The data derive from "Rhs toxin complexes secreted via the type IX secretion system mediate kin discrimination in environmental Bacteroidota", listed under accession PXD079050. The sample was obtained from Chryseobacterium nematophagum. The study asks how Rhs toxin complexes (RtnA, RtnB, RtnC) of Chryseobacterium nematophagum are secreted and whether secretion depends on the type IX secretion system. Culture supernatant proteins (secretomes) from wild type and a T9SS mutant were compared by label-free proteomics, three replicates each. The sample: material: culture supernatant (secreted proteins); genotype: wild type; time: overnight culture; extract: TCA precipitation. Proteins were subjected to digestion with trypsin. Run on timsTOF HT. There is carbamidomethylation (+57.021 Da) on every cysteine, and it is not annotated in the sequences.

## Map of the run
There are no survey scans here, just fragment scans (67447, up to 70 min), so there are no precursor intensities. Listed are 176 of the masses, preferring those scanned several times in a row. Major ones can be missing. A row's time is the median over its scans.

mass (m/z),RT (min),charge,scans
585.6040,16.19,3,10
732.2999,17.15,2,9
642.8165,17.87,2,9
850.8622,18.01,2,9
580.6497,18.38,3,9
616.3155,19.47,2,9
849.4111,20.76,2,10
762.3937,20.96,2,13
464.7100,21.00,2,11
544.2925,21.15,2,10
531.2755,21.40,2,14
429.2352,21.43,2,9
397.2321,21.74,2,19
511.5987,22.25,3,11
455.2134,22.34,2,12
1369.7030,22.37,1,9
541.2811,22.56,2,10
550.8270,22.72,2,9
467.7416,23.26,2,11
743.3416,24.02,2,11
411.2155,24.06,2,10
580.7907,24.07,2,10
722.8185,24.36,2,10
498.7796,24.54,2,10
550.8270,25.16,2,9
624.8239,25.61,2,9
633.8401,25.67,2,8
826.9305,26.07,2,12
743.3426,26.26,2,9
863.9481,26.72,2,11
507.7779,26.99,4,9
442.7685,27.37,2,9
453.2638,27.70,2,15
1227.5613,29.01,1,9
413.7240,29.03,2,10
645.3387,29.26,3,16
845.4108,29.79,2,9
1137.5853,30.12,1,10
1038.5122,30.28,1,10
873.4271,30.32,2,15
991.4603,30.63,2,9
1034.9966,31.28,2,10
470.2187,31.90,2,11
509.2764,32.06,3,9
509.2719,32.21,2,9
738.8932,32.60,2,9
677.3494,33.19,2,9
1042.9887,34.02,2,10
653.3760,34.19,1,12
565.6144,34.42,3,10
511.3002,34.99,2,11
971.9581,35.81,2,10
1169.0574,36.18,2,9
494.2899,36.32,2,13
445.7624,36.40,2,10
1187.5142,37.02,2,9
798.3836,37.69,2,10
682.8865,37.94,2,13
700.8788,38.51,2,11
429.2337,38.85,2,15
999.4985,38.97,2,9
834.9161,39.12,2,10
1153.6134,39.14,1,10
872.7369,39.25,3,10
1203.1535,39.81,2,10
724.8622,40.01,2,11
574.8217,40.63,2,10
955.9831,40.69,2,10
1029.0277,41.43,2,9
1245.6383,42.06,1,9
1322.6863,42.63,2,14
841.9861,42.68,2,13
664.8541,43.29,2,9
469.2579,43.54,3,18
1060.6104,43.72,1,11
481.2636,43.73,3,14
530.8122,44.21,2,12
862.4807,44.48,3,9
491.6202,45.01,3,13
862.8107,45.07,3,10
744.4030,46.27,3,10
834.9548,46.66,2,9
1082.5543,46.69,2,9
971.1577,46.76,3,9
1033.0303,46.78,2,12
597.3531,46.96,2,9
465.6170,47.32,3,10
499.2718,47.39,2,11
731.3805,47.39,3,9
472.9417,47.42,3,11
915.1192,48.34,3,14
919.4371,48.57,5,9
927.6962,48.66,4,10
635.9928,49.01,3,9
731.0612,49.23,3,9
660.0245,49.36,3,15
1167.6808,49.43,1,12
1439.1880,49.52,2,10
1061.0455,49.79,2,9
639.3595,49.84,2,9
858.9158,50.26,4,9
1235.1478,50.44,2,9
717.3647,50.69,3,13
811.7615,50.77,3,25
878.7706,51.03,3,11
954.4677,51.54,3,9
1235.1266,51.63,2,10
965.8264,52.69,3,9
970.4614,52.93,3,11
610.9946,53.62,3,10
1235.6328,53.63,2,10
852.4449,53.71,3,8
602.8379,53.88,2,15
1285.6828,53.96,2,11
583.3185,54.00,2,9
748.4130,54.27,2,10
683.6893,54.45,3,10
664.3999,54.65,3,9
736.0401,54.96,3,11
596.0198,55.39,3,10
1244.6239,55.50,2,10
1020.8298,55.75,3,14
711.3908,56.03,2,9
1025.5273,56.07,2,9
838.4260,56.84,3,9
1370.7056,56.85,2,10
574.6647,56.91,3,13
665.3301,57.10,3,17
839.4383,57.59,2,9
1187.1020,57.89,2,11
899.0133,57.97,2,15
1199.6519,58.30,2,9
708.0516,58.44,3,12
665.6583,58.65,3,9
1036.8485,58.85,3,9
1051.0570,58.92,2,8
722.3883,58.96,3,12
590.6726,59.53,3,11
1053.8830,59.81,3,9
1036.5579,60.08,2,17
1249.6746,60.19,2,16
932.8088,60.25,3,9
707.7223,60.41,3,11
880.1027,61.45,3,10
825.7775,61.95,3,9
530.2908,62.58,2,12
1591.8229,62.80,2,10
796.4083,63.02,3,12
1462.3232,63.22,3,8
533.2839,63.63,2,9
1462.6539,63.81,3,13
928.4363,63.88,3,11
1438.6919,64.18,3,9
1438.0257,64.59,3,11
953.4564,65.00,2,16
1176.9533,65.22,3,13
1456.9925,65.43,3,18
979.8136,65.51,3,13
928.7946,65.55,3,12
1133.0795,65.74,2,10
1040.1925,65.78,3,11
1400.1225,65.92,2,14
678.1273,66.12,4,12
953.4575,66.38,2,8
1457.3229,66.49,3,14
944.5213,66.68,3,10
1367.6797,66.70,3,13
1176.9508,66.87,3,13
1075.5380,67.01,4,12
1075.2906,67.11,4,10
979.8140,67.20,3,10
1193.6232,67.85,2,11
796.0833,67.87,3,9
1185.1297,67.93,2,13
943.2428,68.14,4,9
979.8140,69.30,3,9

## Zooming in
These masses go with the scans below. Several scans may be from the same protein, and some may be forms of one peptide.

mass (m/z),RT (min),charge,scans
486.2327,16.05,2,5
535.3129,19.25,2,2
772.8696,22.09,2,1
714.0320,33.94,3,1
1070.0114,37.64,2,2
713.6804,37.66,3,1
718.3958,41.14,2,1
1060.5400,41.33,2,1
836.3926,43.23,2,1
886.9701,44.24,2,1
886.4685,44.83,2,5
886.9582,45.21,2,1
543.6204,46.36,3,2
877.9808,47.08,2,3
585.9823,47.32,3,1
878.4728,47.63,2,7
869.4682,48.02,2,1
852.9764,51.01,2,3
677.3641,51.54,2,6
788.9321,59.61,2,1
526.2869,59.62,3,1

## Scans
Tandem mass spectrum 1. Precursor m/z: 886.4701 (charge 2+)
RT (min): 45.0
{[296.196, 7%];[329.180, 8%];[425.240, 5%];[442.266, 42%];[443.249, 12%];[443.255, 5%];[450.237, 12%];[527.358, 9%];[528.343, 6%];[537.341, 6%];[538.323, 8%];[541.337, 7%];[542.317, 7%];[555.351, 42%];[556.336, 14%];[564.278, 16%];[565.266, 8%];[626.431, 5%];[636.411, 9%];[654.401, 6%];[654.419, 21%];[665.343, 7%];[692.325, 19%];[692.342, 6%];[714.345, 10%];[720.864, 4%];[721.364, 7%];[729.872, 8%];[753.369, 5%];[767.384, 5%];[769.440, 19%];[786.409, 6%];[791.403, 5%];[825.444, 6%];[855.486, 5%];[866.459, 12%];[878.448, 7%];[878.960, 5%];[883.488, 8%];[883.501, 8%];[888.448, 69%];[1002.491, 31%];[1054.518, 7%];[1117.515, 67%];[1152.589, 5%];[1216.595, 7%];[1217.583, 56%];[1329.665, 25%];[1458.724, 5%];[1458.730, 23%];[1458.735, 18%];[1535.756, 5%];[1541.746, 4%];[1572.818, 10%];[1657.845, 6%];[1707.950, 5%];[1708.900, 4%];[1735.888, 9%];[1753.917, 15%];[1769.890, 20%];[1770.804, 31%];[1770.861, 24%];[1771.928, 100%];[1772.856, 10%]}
Proposed sequence: LSLQIVDNPVQNGM[+15.9949]VK picked at isotope +1 (prob. 90%)
From: T9SS C-terminal target domain-containing protein (D1632_01235, A0A3M7LGC4)
What each peak is: b(3)-18 at 296.196, int(SLQ) at 329.180, b(4)-17 at 425.240, b(4) at 442.266, y(4) at 450.237, b(5)-18 at 537.341, b(5)-17 at 538.323, b(5) at 555.351, y(5) at 564.278, b(6)-18 at 636.411, b(6) at 654.419, y(12)^2 at 665.343, y(6) at 692.342, y(13)-17^2 at 720.864, y(13)-17^2 13C at 721.364, b(7) at 769.440, y(7) at 791.403, a(8) at 855.486, b(8)-17 at 866.459, b(8) at 883.488, y(8) at 888.448, y(9) at 1002.491, y(10) at 1117.515, y(11)-64 at 1152.589, y(11) at 1216.595, y(12) at 1329.665, y(15) at 1657.845

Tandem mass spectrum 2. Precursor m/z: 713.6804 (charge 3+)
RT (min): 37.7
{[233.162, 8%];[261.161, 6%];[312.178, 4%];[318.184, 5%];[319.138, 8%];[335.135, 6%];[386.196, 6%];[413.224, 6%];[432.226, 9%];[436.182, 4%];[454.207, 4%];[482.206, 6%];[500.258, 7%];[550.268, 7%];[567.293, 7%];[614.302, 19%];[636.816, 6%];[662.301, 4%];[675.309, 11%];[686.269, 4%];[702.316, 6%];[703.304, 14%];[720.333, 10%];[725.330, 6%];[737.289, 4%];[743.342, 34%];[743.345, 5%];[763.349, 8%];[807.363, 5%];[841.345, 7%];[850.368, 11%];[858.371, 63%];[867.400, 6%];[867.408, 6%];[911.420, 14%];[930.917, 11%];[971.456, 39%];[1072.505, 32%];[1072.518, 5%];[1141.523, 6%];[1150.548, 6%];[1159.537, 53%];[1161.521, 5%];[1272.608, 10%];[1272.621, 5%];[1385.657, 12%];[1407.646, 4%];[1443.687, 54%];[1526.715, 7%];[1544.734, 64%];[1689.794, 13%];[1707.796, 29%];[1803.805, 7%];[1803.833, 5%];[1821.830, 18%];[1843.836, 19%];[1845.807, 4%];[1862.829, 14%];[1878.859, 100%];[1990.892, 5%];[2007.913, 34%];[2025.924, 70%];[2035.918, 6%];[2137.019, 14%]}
Proposed sequence: IFGNYTGNLSTIDENSTHR (prob. 99%)
From: T9SS C-terminal target domain-containing protein (D1632_01235, A0A3M7LGC4)
What each peak is: a(2) at 233.162, b(2) at 261.161, y(2) at 312.178, b(3) at 318.184, int(FGN) at 319.138, int(GNY) at 335.135, y(3) at 413.224, b(4) at 432.226, int(GNYT) at 436.182, int(FGNY) at 482.206, y(4) at 500.258, y(5) at 614.302, y(11)^2 at 636.816, y(6)-18 at 725.330, y(6) at 743.342, y(7)-17 at 841.345, b(8)-17 at 850.368, y(7) at 858.371, b(8) at 867.400, y(16)^2 at 911.420, y(8) at 971.456, y(9) at 1072.505, y(10)-18 at 1141.523, b(11)-18 at 1150.548, y(10) at 1159.537, y(11) at 1272.621, y(13) at 1443.687, y(14)-18 at 1526.715, y(14) at 1544.734, y(15)-18 at 1689.794, y(15) at 1707.796, y(16)-18 at 1803.833, y(16) at 1821.830, y(17) at 1878.859, y(18)-18 at 2007.913, y(18) at 2025.924

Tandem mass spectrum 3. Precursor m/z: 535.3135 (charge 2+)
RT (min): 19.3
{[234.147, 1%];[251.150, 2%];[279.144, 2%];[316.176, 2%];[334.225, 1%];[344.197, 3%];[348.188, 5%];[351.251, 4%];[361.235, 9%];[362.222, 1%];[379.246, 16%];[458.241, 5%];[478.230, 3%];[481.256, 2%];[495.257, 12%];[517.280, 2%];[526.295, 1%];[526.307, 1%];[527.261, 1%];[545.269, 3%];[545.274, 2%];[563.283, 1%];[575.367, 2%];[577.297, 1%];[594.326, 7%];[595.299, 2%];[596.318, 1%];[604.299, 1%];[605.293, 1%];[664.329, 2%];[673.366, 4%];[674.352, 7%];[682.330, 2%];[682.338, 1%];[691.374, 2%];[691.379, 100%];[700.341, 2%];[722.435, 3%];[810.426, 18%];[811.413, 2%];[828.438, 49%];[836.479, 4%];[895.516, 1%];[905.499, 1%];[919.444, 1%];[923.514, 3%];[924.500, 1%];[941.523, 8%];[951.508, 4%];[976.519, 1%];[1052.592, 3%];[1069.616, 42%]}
Proposed sequence: KIHPVFNSK (prob. 99%)
From: T9SS C-terminal target domain-containing protein (D1632_01235, A0A3M7LGC4)
What each peak is: y(2) at 234.147, int(IH) at 251.150, int(PVF) at 344.197, y(3) at 348.188, a(3) at 351.251, b(3)-18 at 361.235, b(3)-17 at 362.222, b(3) at 379.246, int(PVFN) at 458.241, y(4)-17 at 478.230, int(HPVF) at 481.256, y(4) at 495.257, prec-18^2 at 526.307, int(PVFNS) at 545.274, b(5) at 575.367, y(5)-17 at 577.297, y(5) at 594.326, y(6)-18 at 673.366, y(6)-17 at 674.352, y(6) at 691.379, b(6) at 722.435, y(7)-18 at 810.426, y(7)-17 at 811.413, y(7) at 828.438, b(7) at 836.479, a(8) at 895.516, b(8)-18 at 905.499, b(8) at 923.514, y(8)-17 at 924.500, y(8) at 941.523, prec at 1069.616

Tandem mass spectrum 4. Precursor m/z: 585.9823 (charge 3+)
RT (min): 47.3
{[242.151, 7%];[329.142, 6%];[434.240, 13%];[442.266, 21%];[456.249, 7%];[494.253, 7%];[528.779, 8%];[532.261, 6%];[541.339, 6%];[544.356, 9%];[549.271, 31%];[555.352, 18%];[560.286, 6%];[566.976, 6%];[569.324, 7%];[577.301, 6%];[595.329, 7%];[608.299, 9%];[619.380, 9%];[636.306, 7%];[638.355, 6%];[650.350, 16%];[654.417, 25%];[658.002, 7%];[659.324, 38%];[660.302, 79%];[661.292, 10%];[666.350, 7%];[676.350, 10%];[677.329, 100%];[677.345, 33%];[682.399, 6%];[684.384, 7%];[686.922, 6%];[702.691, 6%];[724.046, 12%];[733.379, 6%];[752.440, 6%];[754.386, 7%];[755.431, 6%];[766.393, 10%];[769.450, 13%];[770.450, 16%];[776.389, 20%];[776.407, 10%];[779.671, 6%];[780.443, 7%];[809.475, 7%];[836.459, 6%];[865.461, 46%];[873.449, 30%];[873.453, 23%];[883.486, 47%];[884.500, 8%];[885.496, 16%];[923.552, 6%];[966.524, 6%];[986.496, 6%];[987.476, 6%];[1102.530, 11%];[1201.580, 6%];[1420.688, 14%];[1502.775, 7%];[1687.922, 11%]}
Proposed sequence: LSLQIVDNPVQN[+0.9840]GMVK (prob. 99%)
From: T9SS C-terminal target domain-containing protein (D1632_01235, A0A3M7LGC4)
What each peak is: int(LQ) at 242.151, y(4) at 434.240, b(4) at 442.266, y(9)^2 at 494.253, y(5) at 549.271, b(5) at 555.352, b(6) at 654.417, y(6)-17 at 660.302, y(6) at 677.329, b(7) at 769.450, y(7) at 776.389, b(8)-18 at 865.461, y(8) at 873.449, b(8) at 883.486, y(9) at 987.476, y(10) at 1102.530, y(11) at 1201.580

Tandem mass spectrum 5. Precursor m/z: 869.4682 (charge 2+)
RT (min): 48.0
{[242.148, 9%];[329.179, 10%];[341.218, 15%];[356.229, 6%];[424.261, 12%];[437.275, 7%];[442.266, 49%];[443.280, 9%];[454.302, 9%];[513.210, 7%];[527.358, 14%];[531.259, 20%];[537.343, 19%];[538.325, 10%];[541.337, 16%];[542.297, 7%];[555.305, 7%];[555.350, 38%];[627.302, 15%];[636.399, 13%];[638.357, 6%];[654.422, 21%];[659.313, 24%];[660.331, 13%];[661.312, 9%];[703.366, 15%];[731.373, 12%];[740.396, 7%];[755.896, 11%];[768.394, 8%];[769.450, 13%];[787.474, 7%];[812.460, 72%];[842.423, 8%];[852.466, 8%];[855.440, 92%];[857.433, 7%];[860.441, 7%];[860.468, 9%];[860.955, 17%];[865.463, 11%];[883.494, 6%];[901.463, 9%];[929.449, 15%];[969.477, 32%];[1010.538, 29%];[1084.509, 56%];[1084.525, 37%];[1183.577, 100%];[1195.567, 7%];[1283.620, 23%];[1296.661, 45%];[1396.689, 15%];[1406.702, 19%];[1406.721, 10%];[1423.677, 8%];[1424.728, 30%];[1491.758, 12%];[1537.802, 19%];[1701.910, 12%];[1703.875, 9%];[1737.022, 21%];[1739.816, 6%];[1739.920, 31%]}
Relative to scan 4, this peptide measures about 18.00 Da lighter. Shared peaks include scan 4's b(4), b(5), b(6), b(7) and b(8). Moved by the same mass: that scan's y(5) to 531.259, y(6) to 659.313, y(8) to 855.440, y(9) to 969.477, y(10) to 1084.509.
Proposed sequence: LSLQIVDNPVQN[-17.0265]GMVK (prob. 65%) / something unlisted (prob. 35%)
From: T9SS C-terminal target domain-containing protein (D1632_01235, A0A3M7LGC4), if the peptide is right
What each peak is: int(LQ) at 242.148, int(SLQ) at 329.179, int(QIV) at 341.218, b(4) at 442.266, int(LQIV) at 454.302, a(5) at 527.358, y(5) at 531.259, b(5)-18 at 537.343, b(5)-17 at 538.325, b(5) at 555.350, b(6) at 654.422, y(6) at 659.313, b(7) at 769.450, y(8) at 855.440, prec-17^2 at 860.955, b(8) at 883.494, y(9) at 969.477, y(10) at 1084.509, y(11) at 1183.577, y(12) at 1296.661, y(13)-18 at 1406.702, y(13) at 1424.728, y(14) at 1537.802

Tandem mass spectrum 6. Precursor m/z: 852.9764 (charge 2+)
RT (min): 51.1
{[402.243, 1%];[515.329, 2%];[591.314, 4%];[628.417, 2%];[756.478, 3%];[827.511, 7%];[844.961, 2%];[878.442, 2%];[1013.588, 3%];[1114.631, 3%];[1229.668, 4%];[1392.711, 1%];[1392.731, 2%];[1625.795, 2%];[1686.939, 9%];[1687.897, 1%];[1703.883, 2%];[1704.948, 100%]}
Proposed sequence: KAIYDTWAQIINIR (prob. 99%)
From: T9SS C-terminal target domain-containing protein (D1632_01235, A0A3M7LGC4)
What each peak is: y(3) at 402.243, y(4) at 515.329, b(5) at 591.314, y(5) at 628.417, y(6) at 756.478, y(7) at 827.511, b(7) at 878.442, y(8) at 1013.588, y(9) at 1114.631, y(10) at 1229.668, y(11) at 1392.731, prec at 1704.948

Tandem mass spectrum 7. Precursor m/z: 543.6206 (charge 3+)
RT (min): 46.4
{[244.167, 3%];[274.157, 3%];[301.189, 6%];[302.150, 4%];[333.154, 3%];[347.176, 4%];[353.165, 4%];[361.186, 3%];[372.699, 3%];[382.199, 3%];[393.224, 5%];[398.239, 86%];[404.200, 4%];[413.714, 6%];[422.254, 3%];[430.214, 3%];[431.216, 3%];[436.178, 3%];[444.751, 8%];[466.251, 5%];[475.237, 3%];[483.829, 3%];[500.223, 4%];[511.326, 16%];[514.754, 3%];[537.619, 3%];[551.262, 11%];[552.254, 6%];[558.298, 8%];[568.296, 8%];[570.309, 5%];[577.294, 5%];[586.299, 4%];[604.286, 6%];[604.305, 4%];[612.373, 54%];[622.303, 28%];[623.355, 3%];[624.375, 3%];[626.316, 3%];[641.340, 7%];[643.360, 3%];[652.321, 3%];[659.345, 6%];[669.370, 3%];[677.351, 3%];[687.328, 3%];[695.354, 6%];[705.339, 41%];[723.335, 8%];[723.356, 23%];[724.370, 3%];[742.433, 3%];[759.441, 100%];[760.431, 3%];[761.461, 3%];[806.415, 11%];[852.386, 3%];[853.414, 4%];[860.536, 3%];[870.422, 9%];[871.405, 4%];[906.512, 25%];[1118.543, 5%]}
Proposed sequence: M[+15.9949]KAFGATFFTIPGPK (prob. 99%)
From: T9SS C-terminal target domain-containing protein (D1632_01235, A0A3M7LGC4)
What each peak is: y(2) at 244.167, y(3) at 301.189, b(3) at 347.176, y(4) at 398.239, y(8)-18^2 at 444.751, y(5) at 511.326, prec-18^3 at 537.619, b(5) at 551.262, b(6)-18 at 604.286, y(6) at 612.373, b(6) at 622.303, a(7) at 695.354, b(7)-18 at 705.339, b(7) at 723.356, y(7) at 759.441, b(8) at 870.422, y(8) at 906.512, b(10) at 1118.543

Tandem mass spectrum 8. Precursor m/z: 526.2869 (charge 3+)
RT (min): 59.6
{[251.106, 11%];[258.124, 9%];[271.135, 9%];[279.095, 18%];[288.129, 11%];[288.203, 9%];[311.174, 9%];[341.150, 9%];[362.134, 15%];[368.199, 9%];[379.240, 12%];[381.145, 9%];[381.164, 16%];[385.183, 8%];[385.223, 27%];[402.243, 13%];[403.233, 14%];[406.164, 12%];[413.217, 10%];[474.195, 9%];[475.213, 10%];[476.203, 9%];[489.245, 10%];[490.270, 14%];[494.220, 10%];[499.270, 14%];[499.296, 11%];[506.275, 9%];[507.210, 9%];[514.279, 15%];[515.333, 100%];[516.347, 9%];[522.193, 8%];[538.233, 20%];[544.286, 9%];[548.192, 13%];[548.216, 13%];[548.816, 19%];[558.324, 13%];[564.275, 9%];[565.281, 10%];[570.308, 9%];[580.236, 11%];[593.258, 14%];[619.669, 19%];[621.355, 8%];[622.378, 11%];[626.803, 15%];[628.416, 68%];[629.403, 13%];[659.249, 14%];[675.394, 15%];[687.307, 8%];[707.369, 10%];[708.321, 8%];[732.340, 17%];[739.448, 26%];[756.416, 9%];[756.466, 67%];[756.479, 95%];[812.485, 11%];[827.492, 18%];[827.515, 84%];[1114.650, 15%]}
Against scan 6, the neutral mass is about 128.10 Da lighter. Shared peaks include that scan's y(3), y(4), y(5), y(6), y(7) and y(9).
Proposed sequence: AIYDTWAQIINIR (prob. 99%)
From: T9SS C-terminal target domain-containing protein (D1632_01235, A0A3M7LGC4)
What each peak is: int(WA) at 258.124, y(2) at 288.203, y(3)-17 at 385.223, y(3) at 402.243, int(WAQI) at 499.270, y(4) at 515.333, y(9)-18^2 at 548.816, b(5) at 564.275, y(5) at 628.416, b(6)-18 at 732.340, y(6)-17 at 739.448, y(6) at 756.479, y(7) at 827.515, y(9) at 1114.650

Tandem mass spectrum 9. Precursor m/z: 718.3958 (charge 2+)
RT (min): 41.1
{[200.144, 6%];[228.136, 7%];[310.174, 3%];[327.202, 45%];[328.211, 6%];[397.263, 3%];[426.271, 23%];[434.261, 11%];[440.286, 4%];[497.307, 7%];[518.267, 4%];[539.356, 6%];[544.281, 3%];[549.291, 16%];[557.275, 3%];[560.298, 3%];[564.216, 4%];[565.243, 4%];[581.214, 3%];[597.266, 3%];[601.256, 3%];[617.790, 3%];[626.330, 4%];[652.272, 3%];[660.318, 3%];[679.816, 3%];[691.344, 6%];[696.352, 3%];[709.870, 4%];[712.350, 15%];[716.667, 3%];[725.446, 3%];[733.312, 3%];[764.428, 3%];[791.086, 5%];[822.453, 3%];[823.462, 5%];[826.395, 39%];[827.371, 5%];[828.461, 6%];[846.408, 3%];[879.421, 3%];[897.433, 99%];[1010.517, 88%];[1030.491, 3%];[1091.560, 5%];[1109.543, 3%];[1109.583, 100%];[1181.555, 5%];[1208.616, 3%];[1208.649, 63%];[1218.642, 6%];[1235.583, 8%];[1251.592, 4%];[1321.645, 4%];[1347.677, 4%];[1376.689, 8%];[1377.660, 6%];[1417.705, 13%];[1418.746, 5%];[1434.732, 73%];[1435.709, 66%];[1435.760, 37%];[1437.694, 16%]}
Proposed sequence: NIVVLANYDTSVK (prob. 99%)
From: T9SS C-terminal target domain-containing protein (D1632_01235, A0A3M7LGC4)
What each peak is: b(2) at 228.136, b(3)-17 at 310.174, b(3) at 327.202, b(4) at 426.271, y(4) at 434.261, b(5) at 539.356, y(5) at 549.291, y(6) at 712.350, y(7) at 826.395, y(8)-18 at 879.421, y(8) at 897.433, y(9) at 1010.517, y(10) at 1109.583, y(11) at 1208.649

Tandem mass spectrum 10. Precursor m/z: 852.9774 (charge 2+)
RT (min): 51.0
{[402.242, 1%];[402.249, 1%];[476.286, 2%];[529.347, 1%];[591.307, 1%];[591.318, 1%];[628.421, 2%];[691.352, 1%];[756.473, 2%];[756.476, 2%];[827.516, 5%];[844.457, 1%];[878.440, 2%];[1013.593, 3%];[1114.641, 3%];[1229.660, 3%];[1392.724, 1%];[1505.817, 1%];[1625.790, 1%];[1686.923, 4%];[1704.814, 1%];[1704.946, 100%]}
The same precursor as scan 6 and at about the same time. The peaks in common include that scan's y(3), y(5), y(6), y(7), y(8), y(9), y(10) and y(11).
Proposed sequence: KAIYDTWAQIINIR (prob. 99%)
From: T9SS C-terminal target domain-containing protein (D1632_01235, A0A3M7LGC4)
What each peak is: y(3) at 402.249, b(4) at 476.286, b(5) at 591.318, y(5) at 628.421, y(6) at 756.473, y(7) at 827.516, prec-17^2 at 844.457, b(7) at 878.440, y(8) at 1013.593, y(9) at 1114.641, y(10) at 1229.660, y(11) at 1392.724, y(12) at 1505.817, prec at 1704.946

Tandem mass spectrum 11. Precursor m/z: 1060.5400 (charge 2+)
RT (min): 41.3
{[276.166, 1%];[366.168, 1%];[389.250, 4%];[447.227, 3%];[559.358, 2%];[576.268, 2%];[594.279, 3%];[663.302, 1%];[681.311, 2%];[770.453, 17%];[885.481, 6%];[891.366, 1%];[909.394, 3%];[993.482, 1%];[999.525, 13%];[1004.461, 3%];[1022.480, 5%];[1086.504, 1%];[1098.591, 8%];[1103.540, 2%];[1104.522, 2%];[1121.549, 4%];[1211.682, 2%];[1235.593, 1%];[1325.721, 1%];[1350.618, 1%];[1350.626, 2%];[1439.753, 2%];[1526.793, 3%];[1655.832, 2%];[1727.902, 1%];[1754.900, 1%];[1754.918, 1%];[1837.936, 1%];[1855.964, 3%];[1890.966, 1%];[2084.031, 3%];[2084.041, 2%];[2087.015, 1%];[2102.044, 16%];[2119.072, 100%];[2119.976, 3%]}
Proposed sequence: TYTVESNNLVNDPNGLITR (prob. 99%)
From: T9SS C-terminal target domain-containing protein (D1632_01235, A0A3M7LGC4)
What each peak is: y(2) at 276.166, b(3) at 366.168, y(3) at 389.250, b(4)-18 at 447.227, y(5) at 559.358, b(5)-18 at 576.268, b(5) at 594.279, b(6)-18 at 663.302, b(6) at 681.311, y(7) at 770.453, y(8) at 885.481, b(8) at 909.394, y(9) at 999.525, b(9)-18 at 1004.461, b(9) at 1022.480, y(10) at 1098.591, b(10)-18 at 1103.540, b(10)-17 at 1104.522, b(10) at 1121.549, y(11) at 1211.682, b(11) at 1235.593, y(12) at 1325.721, b(12) at 1350.618, y(13) at 1439.753, y(14) at 1526.793, y(15) at 1655.832, y(16) at 1754.900, y(17)-18 at 1837.936, y(17) at 1855.964

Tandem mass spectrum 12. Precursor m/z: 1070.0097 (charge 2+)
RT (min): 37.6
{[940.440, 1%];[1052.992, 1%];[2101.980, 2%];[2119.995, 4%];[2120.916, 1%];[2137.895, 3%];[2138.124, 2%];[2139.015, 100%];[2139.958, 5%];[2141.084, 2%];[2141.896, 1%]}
Proposed sequence: IFGNYTGNLSTIDENSTHR (prob. 60%) / something unlisted (prob. 40%)
From: T9SS C-terminal target domain-containing protein (D1632_01235, A0A3M7LGC4), if the peptide is right
What each peak is: prec at 2139.015

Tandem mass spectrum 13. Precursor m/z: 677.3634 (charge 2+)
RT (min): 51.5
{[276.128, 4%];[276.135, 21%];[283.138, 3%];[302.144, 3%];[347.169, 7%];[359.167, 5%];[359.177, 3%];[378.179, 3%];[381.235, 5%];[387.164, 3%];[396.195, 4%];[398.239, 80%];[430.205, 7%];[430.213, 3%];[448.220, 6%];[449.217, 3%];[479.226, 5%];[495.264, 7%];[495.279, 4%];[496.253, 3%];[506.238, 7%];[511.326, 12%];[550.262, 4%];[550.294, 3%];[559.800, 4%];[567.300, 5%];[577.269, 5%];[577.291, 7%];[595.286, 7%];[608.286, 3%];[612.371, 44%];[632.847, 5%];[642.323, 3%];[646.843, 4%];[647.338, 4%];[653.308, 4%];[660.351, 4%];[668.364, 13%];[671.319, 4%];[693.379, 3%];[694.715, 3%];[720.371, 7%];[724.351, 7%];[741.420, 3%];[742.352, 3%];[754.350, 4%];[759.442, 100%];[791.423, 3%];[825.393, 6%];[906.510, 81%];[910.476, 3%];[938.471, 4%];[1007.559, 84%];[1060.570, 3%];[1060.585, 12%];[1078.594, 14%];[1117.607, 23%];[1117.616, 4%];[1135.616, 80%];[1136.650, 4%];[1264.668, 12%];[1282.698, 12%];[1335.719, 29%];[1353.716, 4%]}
Compared with scan 7, the neutral mass is about 275.13 Da lighter. Shared peaks include that scan's y(4), y(5), y(6), y(7) and y(8). Moved by the same mass: scan 7's b(5) to 276.135 (b(3) here), b(6) to 347.169 (b(4) here), b(7) to 448.220 (b(5) here), b(8) to 595.286 (b(6) here).
Proposed sequence: AFGATFFTIPGPK (prob. 99%)
From: T9SS C-terminal target domain-containing protein (D1632_01235, A0A3M7LGC4)
What each peak is: b(3) at 276.135, b(4) at 347.169, int(TFF-18) at 378.179, int(TFF) at 396.195, y(4) at 398.239, b(5)-18 at 430.205, b(5) at 448.220, y(9)-18^2 at 495.279, y(5) at 511.326, y(11)-17^2 at 559.800, b(6) at 595.286, y(6) at 612.371, y(12)-18^2 at 632.847, prec-18^2 at 668.364, b(7)-18 at 724.351, b(7) at 742.352, y(7) at 759.442, b(8)-18 at 825.393, y(8) at 906.510, b(9)-18 at 938.471, y(9) at 1007.559, y(10)-18 at 1060.585, y(10) at 1078.594, y(11)-18 at 1117.607, y(11) at 1135.616, y(12)-18 at 1264.668, y(12) at 1282.698, prec at 1353.716

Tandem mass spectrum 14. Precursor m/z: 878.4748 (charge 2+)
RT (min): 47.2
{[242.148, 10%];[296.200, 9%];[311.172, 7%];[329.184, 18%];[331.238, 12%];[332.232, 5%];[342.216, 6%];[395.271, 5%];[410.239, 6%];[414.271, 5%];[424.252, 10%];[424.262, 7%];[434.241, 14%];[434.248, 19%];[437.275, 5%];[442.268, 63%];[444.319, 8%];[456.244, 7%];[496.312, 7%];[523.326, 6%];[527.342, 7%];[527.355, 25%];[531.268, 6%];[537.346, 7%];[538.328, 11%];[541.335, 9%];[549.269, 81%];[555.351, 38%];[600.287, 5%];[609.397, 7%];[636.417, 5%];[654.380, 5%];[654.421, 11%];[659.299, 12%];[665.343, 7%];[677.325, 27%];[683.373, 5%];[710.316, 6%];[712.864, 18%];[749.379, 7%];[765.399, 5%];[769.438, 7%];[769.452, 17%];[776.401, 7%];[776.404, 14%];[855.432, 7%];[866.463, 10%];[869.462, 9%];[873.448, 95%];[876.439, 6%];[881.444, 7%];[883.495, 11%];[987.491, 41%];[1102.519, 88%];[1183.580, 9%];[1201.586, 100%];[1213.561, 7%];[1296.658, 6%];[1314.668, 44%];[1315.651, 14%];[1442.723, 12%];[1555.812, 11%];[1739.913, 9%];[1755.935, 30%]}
Same neutral mass as scan 4, in a different charge state and at about the same time. Recurring here: that scan's y(4), y(5), y(6), y(7), y(8), y(9), y(10) and y(11).
Proposed sequence: LSLQIVDNPVQN[+0.9840]GMVK (prob. 98%)
From: T9SS C-terminal target domain-containing protein (D1632_01235, A0A3M7LGC4)
What each peak is: int(LQ) at 242.148, b(3)-18 at 296.200, int(NPV) at 311.172, int(SLQ) at 329.184, a(4) at 414.271, b(4)-18 at 424.252, y(4) at 434.241, b(4) at 442.268, int(QIVD) at 456.244, a(5) at 527.355, b(5)-18 at 537.346, b(5)-17 at 538.328, y(5) at 549.269, b(5) at 555.351, b(6)-18 at 636.417, b(6) at 654.421, y(6) at 677.325, y(13)-18^2 at 712.864, b(7) at 769.452, y(7) at 776.401, b(8)-17 at 866.463, prec-18^2 at 869.462, y(8) at 873.448, b(8) at 883.495, y(9) at 987.491, y(10) at 1102.519, y(11)-18 at 1183.580, y(11) at 1201.586, y(12)-18 at 1296.658, y(12) at 1314.668, y(13) at 1442.723, y(14) at 1555.812, prec at 1755.935

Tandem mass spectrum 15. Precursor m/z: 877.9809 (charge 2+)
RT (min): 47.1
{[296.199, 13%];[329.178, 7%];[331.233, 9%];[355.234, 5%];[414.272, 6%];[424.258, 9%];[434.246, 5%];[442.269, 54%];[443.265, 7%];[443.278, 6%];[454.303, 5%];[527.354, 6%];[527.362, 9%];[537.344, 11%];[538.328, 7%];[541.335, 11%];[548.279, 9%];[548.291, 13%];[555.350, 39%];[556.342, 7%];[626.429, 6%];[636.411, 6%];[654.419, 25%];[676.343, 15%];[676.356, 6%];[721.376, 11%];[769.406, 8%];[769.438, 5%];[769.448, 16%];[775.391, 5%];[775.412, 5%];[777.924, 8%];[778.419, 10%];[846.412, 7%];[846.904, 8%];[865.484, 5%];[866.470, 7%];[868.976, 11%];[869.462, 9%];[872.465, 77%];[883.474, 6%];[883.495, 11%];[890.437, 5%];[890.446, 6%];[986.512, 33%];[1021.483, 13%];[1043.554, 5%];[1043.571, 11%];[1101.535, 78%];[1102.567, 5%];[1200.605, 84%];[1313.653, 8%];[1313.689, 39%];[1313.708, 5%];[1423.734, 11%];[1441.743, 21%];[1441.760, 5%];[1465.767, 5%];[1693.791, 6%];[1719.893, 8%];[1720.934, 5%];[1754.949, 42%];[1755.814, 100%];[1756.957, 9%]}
Relative to scan 4, this peptide measures about 0.98 Da lighter. Recurring here: that scan's b(4), b(5), b(6), b(7), b(8) and y(4). Shifted by that mass: that scan's y(5) to 548.291, y(6) to 676.343, y(7) to 775.412, y(8) to 872.465, y(9) to 986.512.
Proposed sequence: LSLQIVDNPVQNGMVK (prob. 99%)
From: T9SS C-terminal target domain-containing protein (D1632_01235, A0A3M7LGC4)
What each peak is: b(3)-18 at 296.199, int(LQI) at 355.234, a(4) at 414.272, b(4)-18 at 424.258, y(4) at 434.246, b(4) at 442.269, int(LQIV) at 454.303, a(5) at 527.354, b(5)-18 at 537.344, b(5)-17 at 538.328, y(5) at 548.291, b(5) at 555.350, b(6)-18 at 636.411, b(6) at 654.419, y(6) at 676.343, y(13)^2 at 721.376, y(14)-17^2 at 769.406, b(7) at 769.448, y(7) at 775.412, y(14)^2 at 777.924, y(14)^2 13C at 778.419, b(8)-18 at 865.484, b(8)-17 at 866.470, prec-18^2 at 868.976, prec-17^2 at 869.462, y(8) at 872.465, b(8) at 883.495, y(9) at 986.512, y(10) at 1101.535, y(11) at 1200.605, y(12) at 1313.689, y(13)-18 at 1423.734, y(13) at 1441.743, prec at 1754.949

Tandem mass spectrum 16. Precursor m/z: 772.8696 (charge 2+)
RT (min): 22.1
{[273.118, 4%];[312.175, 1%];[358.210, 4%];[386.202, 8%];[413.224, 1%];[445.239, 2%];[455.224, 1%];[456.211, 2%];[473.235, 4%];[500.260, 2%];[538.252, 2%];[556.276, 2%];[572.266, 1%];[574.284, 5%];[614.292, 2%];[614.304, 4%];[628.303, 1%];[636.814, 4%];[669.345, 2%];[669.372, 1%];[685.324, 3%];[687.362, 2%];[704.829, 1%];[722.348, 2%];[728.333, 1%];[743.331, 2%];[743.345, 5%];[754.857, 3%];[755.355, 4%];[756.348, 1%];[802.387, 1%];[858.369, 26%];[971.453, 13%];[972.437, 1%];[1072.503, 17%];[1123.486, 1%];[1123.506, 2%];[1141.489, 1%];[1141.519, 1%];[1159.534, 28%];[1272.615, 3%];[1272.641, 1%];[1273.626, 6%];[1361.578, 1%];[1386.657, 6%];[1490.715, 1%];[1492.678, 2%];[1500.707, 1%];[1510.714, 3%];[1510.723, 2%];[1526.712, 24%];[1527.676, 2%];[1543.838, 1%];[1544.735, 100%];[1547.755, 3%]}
Against scan 2, this peptide measures about 594.29 Da lighter. The peaks in common include that scan's y(5), y(6), y(7), y(8), y(9), y(10), y(11) and y(11)^2.
Proposed sequence: TGNLSTIDENSTHR (prob. 99%)
From: T9SS C-terminal target domain-containing protein (D1632_01235, A0A3M7LGC4)
What each peak is: b(3) at 273.118, y(2) at 312.175, a(4) at 358.210, b(4) at 386.202, y(3) at 413.224, a(5) at 445.239, b(5)-18 at 455.224, b(5)-17 at 456.211, b(5) at 473.235, y(4) at 500.260, b(6)-18 at 556.276, b(6) at 574.284, y(5) at 614.304, y(11)-17^2 at 628.303, y(11)^2 at 636.814, b(7)-18 at 669.345, y(12)-17^2 at 685.324, b(7) at 687.362, y(13)^2 at 722.348, y(6) at 743.345, b(8) at 802.387, y(7) at 858.369, y(8) at 971.453, y(9) at 1072.503, y(10)-18 at 1141.519, y(10) at 1159.534, y(11) at 1272.615, y(12) at 1386.657, prec at 1544.735

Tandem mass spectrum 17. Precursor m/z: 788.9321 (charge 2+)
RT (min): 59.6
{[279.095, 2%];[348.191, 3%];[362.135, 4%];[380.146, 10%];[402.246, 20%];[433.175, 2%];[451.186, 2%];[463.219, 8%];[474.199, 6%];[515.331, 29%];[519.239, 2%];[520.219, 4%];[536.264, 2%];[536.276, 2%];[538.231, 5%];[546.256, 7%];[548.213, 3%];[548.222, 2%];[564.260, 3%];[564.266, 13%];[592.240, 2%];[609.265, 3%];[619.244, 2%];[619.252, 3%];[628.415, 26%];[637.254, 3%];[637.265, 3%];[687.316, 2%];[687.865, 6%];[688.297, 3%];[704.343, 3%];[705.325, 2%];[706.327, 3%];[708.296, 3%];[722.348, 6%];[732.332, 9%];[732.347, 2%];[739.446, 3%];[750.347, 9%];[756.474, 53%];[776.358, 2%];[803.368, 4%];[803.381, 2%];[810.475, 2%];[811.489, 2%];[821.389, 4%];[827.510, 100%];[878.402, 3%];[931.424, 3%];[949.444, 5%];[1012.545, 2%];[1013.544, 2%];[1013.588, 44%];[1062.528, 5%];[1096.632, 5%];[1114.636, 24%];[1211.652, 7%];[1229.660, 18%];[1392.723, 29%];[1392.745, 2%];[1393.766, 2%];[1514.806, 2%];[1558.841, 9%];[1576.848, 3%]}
Same neutral mass as scan 8, at another charge and at about the same time. Shared peaks include scan 8's b(5), y(3), y(4), y(5), y(6), y(7) and y(9).
Proposed sequence: AIYDTWAQIINIR (prob. 99%)
From: T9SS C-terminal target domain-containing protein (D1632_01235, A0A3M7LGC4)
What each peak is: int(YD) at 279.095, b(3) at 348.191, int(YDT-18) at 362.135, int(YDT) at 380.146, y(3) at 402.246, b(4) at 463.219, int(DTWA) at 474.199, y(4) at 515.331, a(5) at 536.276, b(5)-18 at 546.256, b(5) at 564.266, y(5) at 628.415, y(11)-18^2 at 687.865, a(6) at 722.348, b(6)-18 at 732.332, y(6)-17 at 739.446, b(6) at 750.347, y(6) at 756.474, b(7)-18 at 803.368, y(7)-17 at 810.475, b(7) at 821.389, y(7) at 827.510, b(8)-18 at 931.424, b(8) at 949.444, y(8) at 1013.588, b(9) at 1062.528, y(9)-18 at 1096.632, y(9) at 1114.636, y(10)-18 at 1211.652, y(10) at 1229.660, y(11) at 1392.723, prec at 1576.848

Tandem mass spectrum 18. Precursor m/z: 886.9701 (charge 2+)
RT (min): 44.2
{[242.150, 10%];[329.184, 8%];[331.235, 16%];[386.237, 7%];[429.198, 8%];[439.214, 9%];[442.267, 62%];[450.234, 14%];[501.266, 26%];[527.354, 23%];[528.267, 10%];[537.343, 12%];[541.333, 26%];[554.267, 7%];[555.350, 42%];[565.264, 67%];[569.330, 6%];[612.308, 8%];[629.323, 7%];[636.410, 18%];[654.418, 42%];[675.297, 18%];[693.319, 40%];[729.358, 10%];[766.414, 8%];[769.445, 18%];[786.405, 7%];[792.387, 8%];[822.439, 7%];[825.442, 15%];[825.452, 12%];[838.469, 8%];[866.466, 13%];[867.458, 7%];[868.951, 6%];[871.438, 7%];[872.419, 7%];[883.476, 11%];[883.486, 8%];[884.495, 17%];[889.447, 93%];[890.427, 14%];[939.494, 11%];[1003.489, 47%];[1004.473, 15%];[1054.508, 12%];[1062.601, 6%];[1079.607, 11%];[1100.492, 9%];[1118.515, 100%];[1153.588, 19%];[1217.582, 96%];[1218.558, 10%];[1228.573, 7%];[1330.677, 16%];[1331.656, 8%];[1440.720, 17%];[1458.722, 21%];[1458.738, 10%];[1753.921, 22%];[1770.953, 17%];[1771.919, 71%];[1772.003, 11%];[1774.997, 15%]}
Proposed sequence: LSLQIVDNPVQN[+0.9840]GM[+15.9949]VK picked at isotope +1 (prob. 90%)
From: T9SS C-terminal target domain-containing protein (D1632_01235, A0A3M7LGC4)
What each peak is: int(LQ) at 242.150, int(SLQ) at 329.184, y(4)-64 at 386.237, b(4) at 442.267, y(4) at 450.234, y(5)-64 at 501.266, a(5) at 527.354, b(5)-18 at 537.343, b(5) at 555.350, y(5) at 565.264, y(6)-64 at 629.323, b(6)-18 at 636.410, b(6) at 654.418, y(6) at 693.319, b(7) at 769.445, y(14)^2 at 786.405, y(7) at 792.387, y(8)-64 at 825.442, b(8)-17 at 866.466, y(8)-17 at 872.419, b(8) at 883.486, b(8) 13C at 884.495, y(8) at 889.447, y(9)-64 at 939.494, y(9) at 1003.489, y(10)-64 at 1054.508, b(10) at 1079.607, y(10)-18 at 1100.492, y(10) at 1118.515, y(11)-64 at 1153.588, y(11) at 1217.582, y(12) at 1330.677, y(13)-18 at 1440.720, y(13) at 1458.722, prec at 1771.919

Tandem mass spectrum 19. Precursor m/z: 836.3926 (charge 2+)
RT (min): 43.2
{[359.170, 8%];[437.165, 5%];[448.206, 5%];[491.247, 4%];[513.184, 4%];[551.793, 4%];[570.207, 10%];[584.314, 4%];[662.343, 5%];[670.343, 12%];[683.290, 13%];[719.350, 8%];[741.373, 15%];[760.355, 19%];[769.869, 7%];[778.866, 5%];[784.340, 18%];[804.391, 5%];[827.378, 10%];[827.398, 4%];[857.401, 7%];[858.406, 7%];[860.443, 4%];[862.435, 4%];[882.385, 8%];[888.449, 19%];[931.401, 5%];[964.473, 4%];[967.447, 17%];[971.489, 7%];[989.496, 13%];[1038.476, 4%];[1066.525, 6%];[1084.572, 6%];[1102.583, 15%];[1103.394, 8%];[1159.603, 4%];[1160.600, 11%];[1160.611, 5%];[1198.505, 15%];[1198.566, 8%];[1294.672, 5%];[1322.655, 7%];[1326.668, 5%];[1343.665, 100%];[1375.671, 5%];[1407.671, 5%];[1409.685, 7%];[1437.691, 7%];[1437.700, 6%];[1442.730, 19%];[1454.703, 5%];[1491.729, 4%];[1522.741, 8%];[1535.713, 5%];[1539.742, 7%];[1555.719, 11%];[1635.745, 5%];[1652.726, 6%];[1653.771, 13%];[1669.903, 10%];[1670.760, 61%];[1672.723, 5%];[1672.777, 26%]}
Proposed sequence: TDEKPVAFTLGYDTD (prob. 99%)
From: T9SS C-terminal target domain-containing protein (D1632_01235, A0A3M7LGC4)
What each peak is: int(GYDT) at 437.165, y(4) at 513.184, b(10)^2 at 551.793, y(5) at 570.207, b(6) at 670.343, y(6) at 683.290, b(13)^2 at 719.350, b(7) at 741.373, b(14)^2 at 769.869, y(7) at 784.340, prec-18^2 at 827.378, b(8) at 888.449, y(8) at 931.401, b(9)-18 at 971.489, b(9) at 989.496, b(10)-18 at 1084.572, b(10) at 1102.583, b(11) at 1159.603, b(11) 13C at 1160.611, y(11) at 1198.566, a(12) at 1294.672, b(12) at 1322.655, y(12) at 1326.668, b(13) at 1437.691

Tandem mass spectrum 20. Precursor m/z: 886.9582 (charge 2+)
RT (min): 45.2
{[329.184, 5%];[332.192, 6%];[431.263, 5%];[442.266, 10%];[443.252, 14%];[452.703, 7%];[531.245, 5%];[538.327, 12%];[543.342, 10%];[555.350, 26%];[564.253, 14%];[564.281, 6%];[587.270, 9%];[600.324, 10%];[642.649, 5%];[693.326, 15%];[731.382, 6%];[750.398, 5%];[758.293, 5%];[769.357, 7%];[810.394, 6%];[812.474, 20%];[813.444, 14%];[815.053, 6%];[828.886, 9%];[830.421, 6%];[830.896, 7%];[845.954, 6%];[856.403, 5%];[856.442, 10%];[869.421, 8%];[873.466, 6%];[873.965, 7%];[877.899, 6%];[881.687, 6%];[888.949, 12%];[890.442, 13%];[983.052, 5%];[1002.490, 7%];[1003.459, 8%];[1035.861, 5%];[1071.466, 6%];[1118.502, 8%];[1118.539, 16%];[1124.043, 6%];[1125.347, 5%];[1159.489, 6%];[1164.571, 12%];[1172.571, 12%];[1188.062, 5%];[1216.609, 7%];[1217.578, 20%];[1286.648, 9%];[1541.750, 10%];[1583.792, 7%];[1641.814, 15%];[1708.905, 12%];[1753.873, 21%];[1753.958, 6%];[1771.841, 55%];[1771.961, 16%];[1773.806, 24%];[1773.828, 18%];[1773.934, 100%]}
Proposed sequence: LSLQIVDNPVQ[+0.9840]NGM[+15.9949]VK picked at isotope +1 (prob. 45%) / LSLQ[+0.9840]IVDNPVQ[+0.9840]NGM[+15.9949]VK (prob. 30%) / something unlisted (prob. 25%)
The extra dalton could be deamidation or an isotope peak.
From: T9SS C-terminal target domain-containing protein (D1632_01235, A0A3M7LGC4), if the peptide is right
What each peak is under the best match: b(4) at 442.266, b(5)-17 at 538.327, b(5) at 555.350, y(5) at 564.281, y(6) at 693.326, y(10) at 1118.502, y(11) at 1217.578, y(15)-17 at 1641.814

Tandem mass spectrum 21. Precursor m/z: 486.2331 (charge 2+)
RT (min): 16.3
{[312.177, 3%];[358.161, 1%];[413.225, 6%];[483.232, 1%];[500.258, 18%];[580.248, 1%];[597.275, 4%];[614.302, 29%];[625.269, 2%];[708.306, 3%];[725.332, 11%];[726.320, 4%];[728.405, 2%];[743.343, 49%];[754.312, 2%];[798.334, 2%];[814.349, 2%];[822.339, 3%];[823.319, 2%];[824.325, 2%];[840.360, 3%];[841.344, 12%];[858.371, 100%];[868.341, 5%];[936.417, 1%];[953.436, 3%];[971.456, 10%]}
Against scan 16, the neutral mass is about 573.27 Da lighter. The peaks in common include scan 16's y(2), y(3), y(4), y(5), y(6) and y(7).
Proposed sequence: IDENSTHR (prob. 99%)
From: T9SS C-terminal target domain-containing protein (D1632_01235, A0A3M7LGC4)
What each peak is: y(2) at 312.177, b(3) at 358.161, y(3) at 413.225, y(4)-17 at 483.232, y(4) at 500.258, y(5)-17 at 597.275, y(5) at 614.302, y(6)-18 at 725.332, y(6)-17 at 726.320, y(6) at 743.343, y(7)-18 at 840.360, y(7)-17 at 841.344, y(7) at 858.371, prec at 971.456

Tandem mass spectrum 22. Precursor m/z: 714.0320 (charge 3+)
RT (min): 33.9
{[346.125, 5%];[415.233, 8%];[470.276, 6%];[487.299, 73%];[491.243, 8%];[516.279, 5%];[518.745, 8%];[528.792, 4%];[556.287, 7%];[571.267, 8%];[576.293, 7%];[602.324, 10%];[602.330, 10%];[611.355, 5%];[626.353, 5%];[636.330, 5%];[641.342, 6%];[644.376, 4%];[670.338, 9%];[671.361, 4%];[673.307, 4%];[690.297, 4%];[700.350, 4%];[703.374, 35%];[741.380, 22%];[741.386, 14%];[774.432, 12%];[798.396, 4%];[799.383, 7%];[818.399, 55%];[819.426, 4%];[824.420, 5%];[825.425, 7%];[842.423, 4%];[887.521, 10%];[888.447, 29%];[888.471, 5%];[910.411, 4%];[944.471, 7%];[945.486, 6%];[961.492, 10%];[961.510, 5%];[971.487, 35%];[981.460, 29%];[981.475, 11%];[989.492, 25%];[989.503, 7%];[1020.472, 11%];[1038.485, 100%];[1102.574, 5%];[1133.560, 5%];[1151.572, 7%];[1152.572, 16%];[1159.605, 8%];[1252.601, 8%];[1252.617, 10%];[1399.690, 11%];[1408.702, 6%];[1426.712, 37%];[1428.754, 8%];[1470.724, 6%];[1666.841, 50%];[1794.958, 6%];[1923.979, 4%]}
Compared with scan 19, the neutral mass is about 468.30 Da heavier. Recurring here: scan 19's b(6), b(7), b(8), b(9), b(10) and b(11). Shifted by that mass: that scan's y(6) to 1151.572 (y(10) here), y(7) to 1252.617 (y(11) here), y(8) to 1399.690 (y(12) here), y(11) to 1666.841 (y(15) here), y(12) to 1794.958 (y(16) here).
Proposed sequence: TDEKPVAFTLGYDTDPSRK (prob. 99%)
From: T9SS C-terminal target domain-containing protein (D1632_01235, A0A3M7LGC4)
What each peak is: b(3) at 346.125, int(PVAF) at 415.233, y(4)-17 at 470.276, y(4) at 487.299, y(8)^2 at 491.243, int(PVAFT) at 516.279, b(5) at 571.267, y(10)^2 at 576.293, y(5) at 602.324, b(6) at 670.338, y(12)^2 at 700.350, y(6) at 703.374, b(7) at 741.380, y(7) at 818.399, y(15)-17^2 at 825.425, b(8) at 888.447, b(17)-18^2 at 910.411, b(9)-18 at 971.487, y(8) at 981.460, b(9) at 989.492, y(9)-18 at 1020.472, y(9) at 1038.485, b(10) at 1102.574, y(10)-18 at 1133.560, y(10) at 1151.572, b(11) at 1159.605, y(11) at 1252.617, y(12) at 1399.690, y(13) at 1470.724, y(15) at 1666.841, y(16) at 1794.958, y(17) at 1923.979

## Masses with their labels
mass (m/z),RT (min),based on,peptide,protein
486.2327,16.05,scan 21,IDENSTHR,T9SS C-terminal target domain-containing protein (A0A3M7LGC4)
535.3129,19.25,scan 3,KIHPVFNSK,T9SS C-terminal target domain-containing protein (A0A3M7LGC4)
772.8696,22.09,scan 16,TGNLSTIDENSTHR,T9SS C-terminal target domain-containing protein (A0A3M7LGC4)
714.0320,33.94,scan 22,TDEKPVAFTLGYDTDPSRK,T9SS C-terminal target domain-containing protein (A0A3M7LGC4)
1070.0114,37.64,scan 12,IFGNYTGNLSTIDENSTHR (uncertain),"T9SS C-terminal target domain-containing protein (A0A3M7LGC4), if the peptide is right"
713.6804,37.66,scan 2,IFGNYTGNLSTIDENSTHR,T9SS C-terminal target domain-containing protein (A0A3M7LGC4)
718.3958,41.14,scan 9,NIVVLANYDTSVK,T9SS C-terminal target domain-containing protein (A0A3M7LGC4)
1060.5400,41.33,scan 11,TYTVESNNLVNDPNGLITR,T9SS C-terminal target domain-containing protein (A0A3M7LGC4)
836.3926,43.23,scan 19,TDEKPVAFTLGYDTD,T9SS C-terminal target domain-containing protein (A0A3M7LGC4)
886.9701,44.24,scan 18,LSLQIVDNPVQN[+0.9840]GM[+15.9949]VK picked at isotope +1,T9SS C-terminal target domain-containing protein (A0A3M7LGC4)
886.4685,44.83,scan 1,LSLQIVDNPVQNGM[+15.9949]VK picked at isotope +1,T9SS C-terminal target domain-containing protein (A0A3M7LGC4)
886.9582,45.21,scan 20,LSLQIVDNPVQ[+0.9840]NGM[+15.9949]VK picked at isotope +1 (only a guess),"T9SS C-terminal target domain-containing protein (A0A3M7LGC4), if the peptide is right"
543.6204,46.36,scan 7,M[+15.9949]KAFGATFFTIPGPK,T9SS C-terminal target domain-containing protein (A0A3M7LGC4)
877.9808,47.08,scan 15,LSLQIVDNPVQNGMVK,T9SS C-terminal target domain-containing protein (A0A3M7LGC4)
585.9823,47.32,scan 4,LSLQIVDNPVQN[+0.9840]GMVK,T9SS C-terminal target domain-containing protein (A0A3M7LGC4)
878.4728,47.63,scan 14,LSLQIVDNPVQN[+0.9840]GMVK,T9SS C-terminal target domain-containing protein (A0A3M7LGC4)
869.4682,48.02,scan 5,LSLQIVDNPVQN[-17.0265]GMVK (uncertain),"T9SS C-terminal target domain-containing protein (A0A3M7LGC4), if the peptide is right"
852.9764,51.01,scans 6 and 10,KAIYDTWAQIINIR,T9SS C-terminal target domain-containing protein (A0A3M7LGC4)
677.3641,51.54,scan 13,AFGATFFTIPGPK,T9SS C-terminal target domain-containing protein (A0A3M7LGC4)
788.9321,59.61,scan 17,AIYDTWAQIINIR,T9SS C-terminal target domain-containing protein (A0A3M7LGC4)
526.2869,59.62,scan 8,AIYDTWAQIINIR,T9SS C-terminal target domain-containing protein (A0A3M7LGC4)

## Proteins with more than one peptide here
- Scans 1, 2, 3, 4, 6, 7, 8, 9, 10, 11, 13, 14, 15, 16, 17, 18, 19, 21 and 22: 13 peptides of T9SS C-terminal target domain-containing protein (D1632_01235, A0A3M7LGC4). These scans cover residues 683-697, 725-784, 799-811 and 850-884 of its 946 residues. Scans 5, 12 and 20 may belong here too.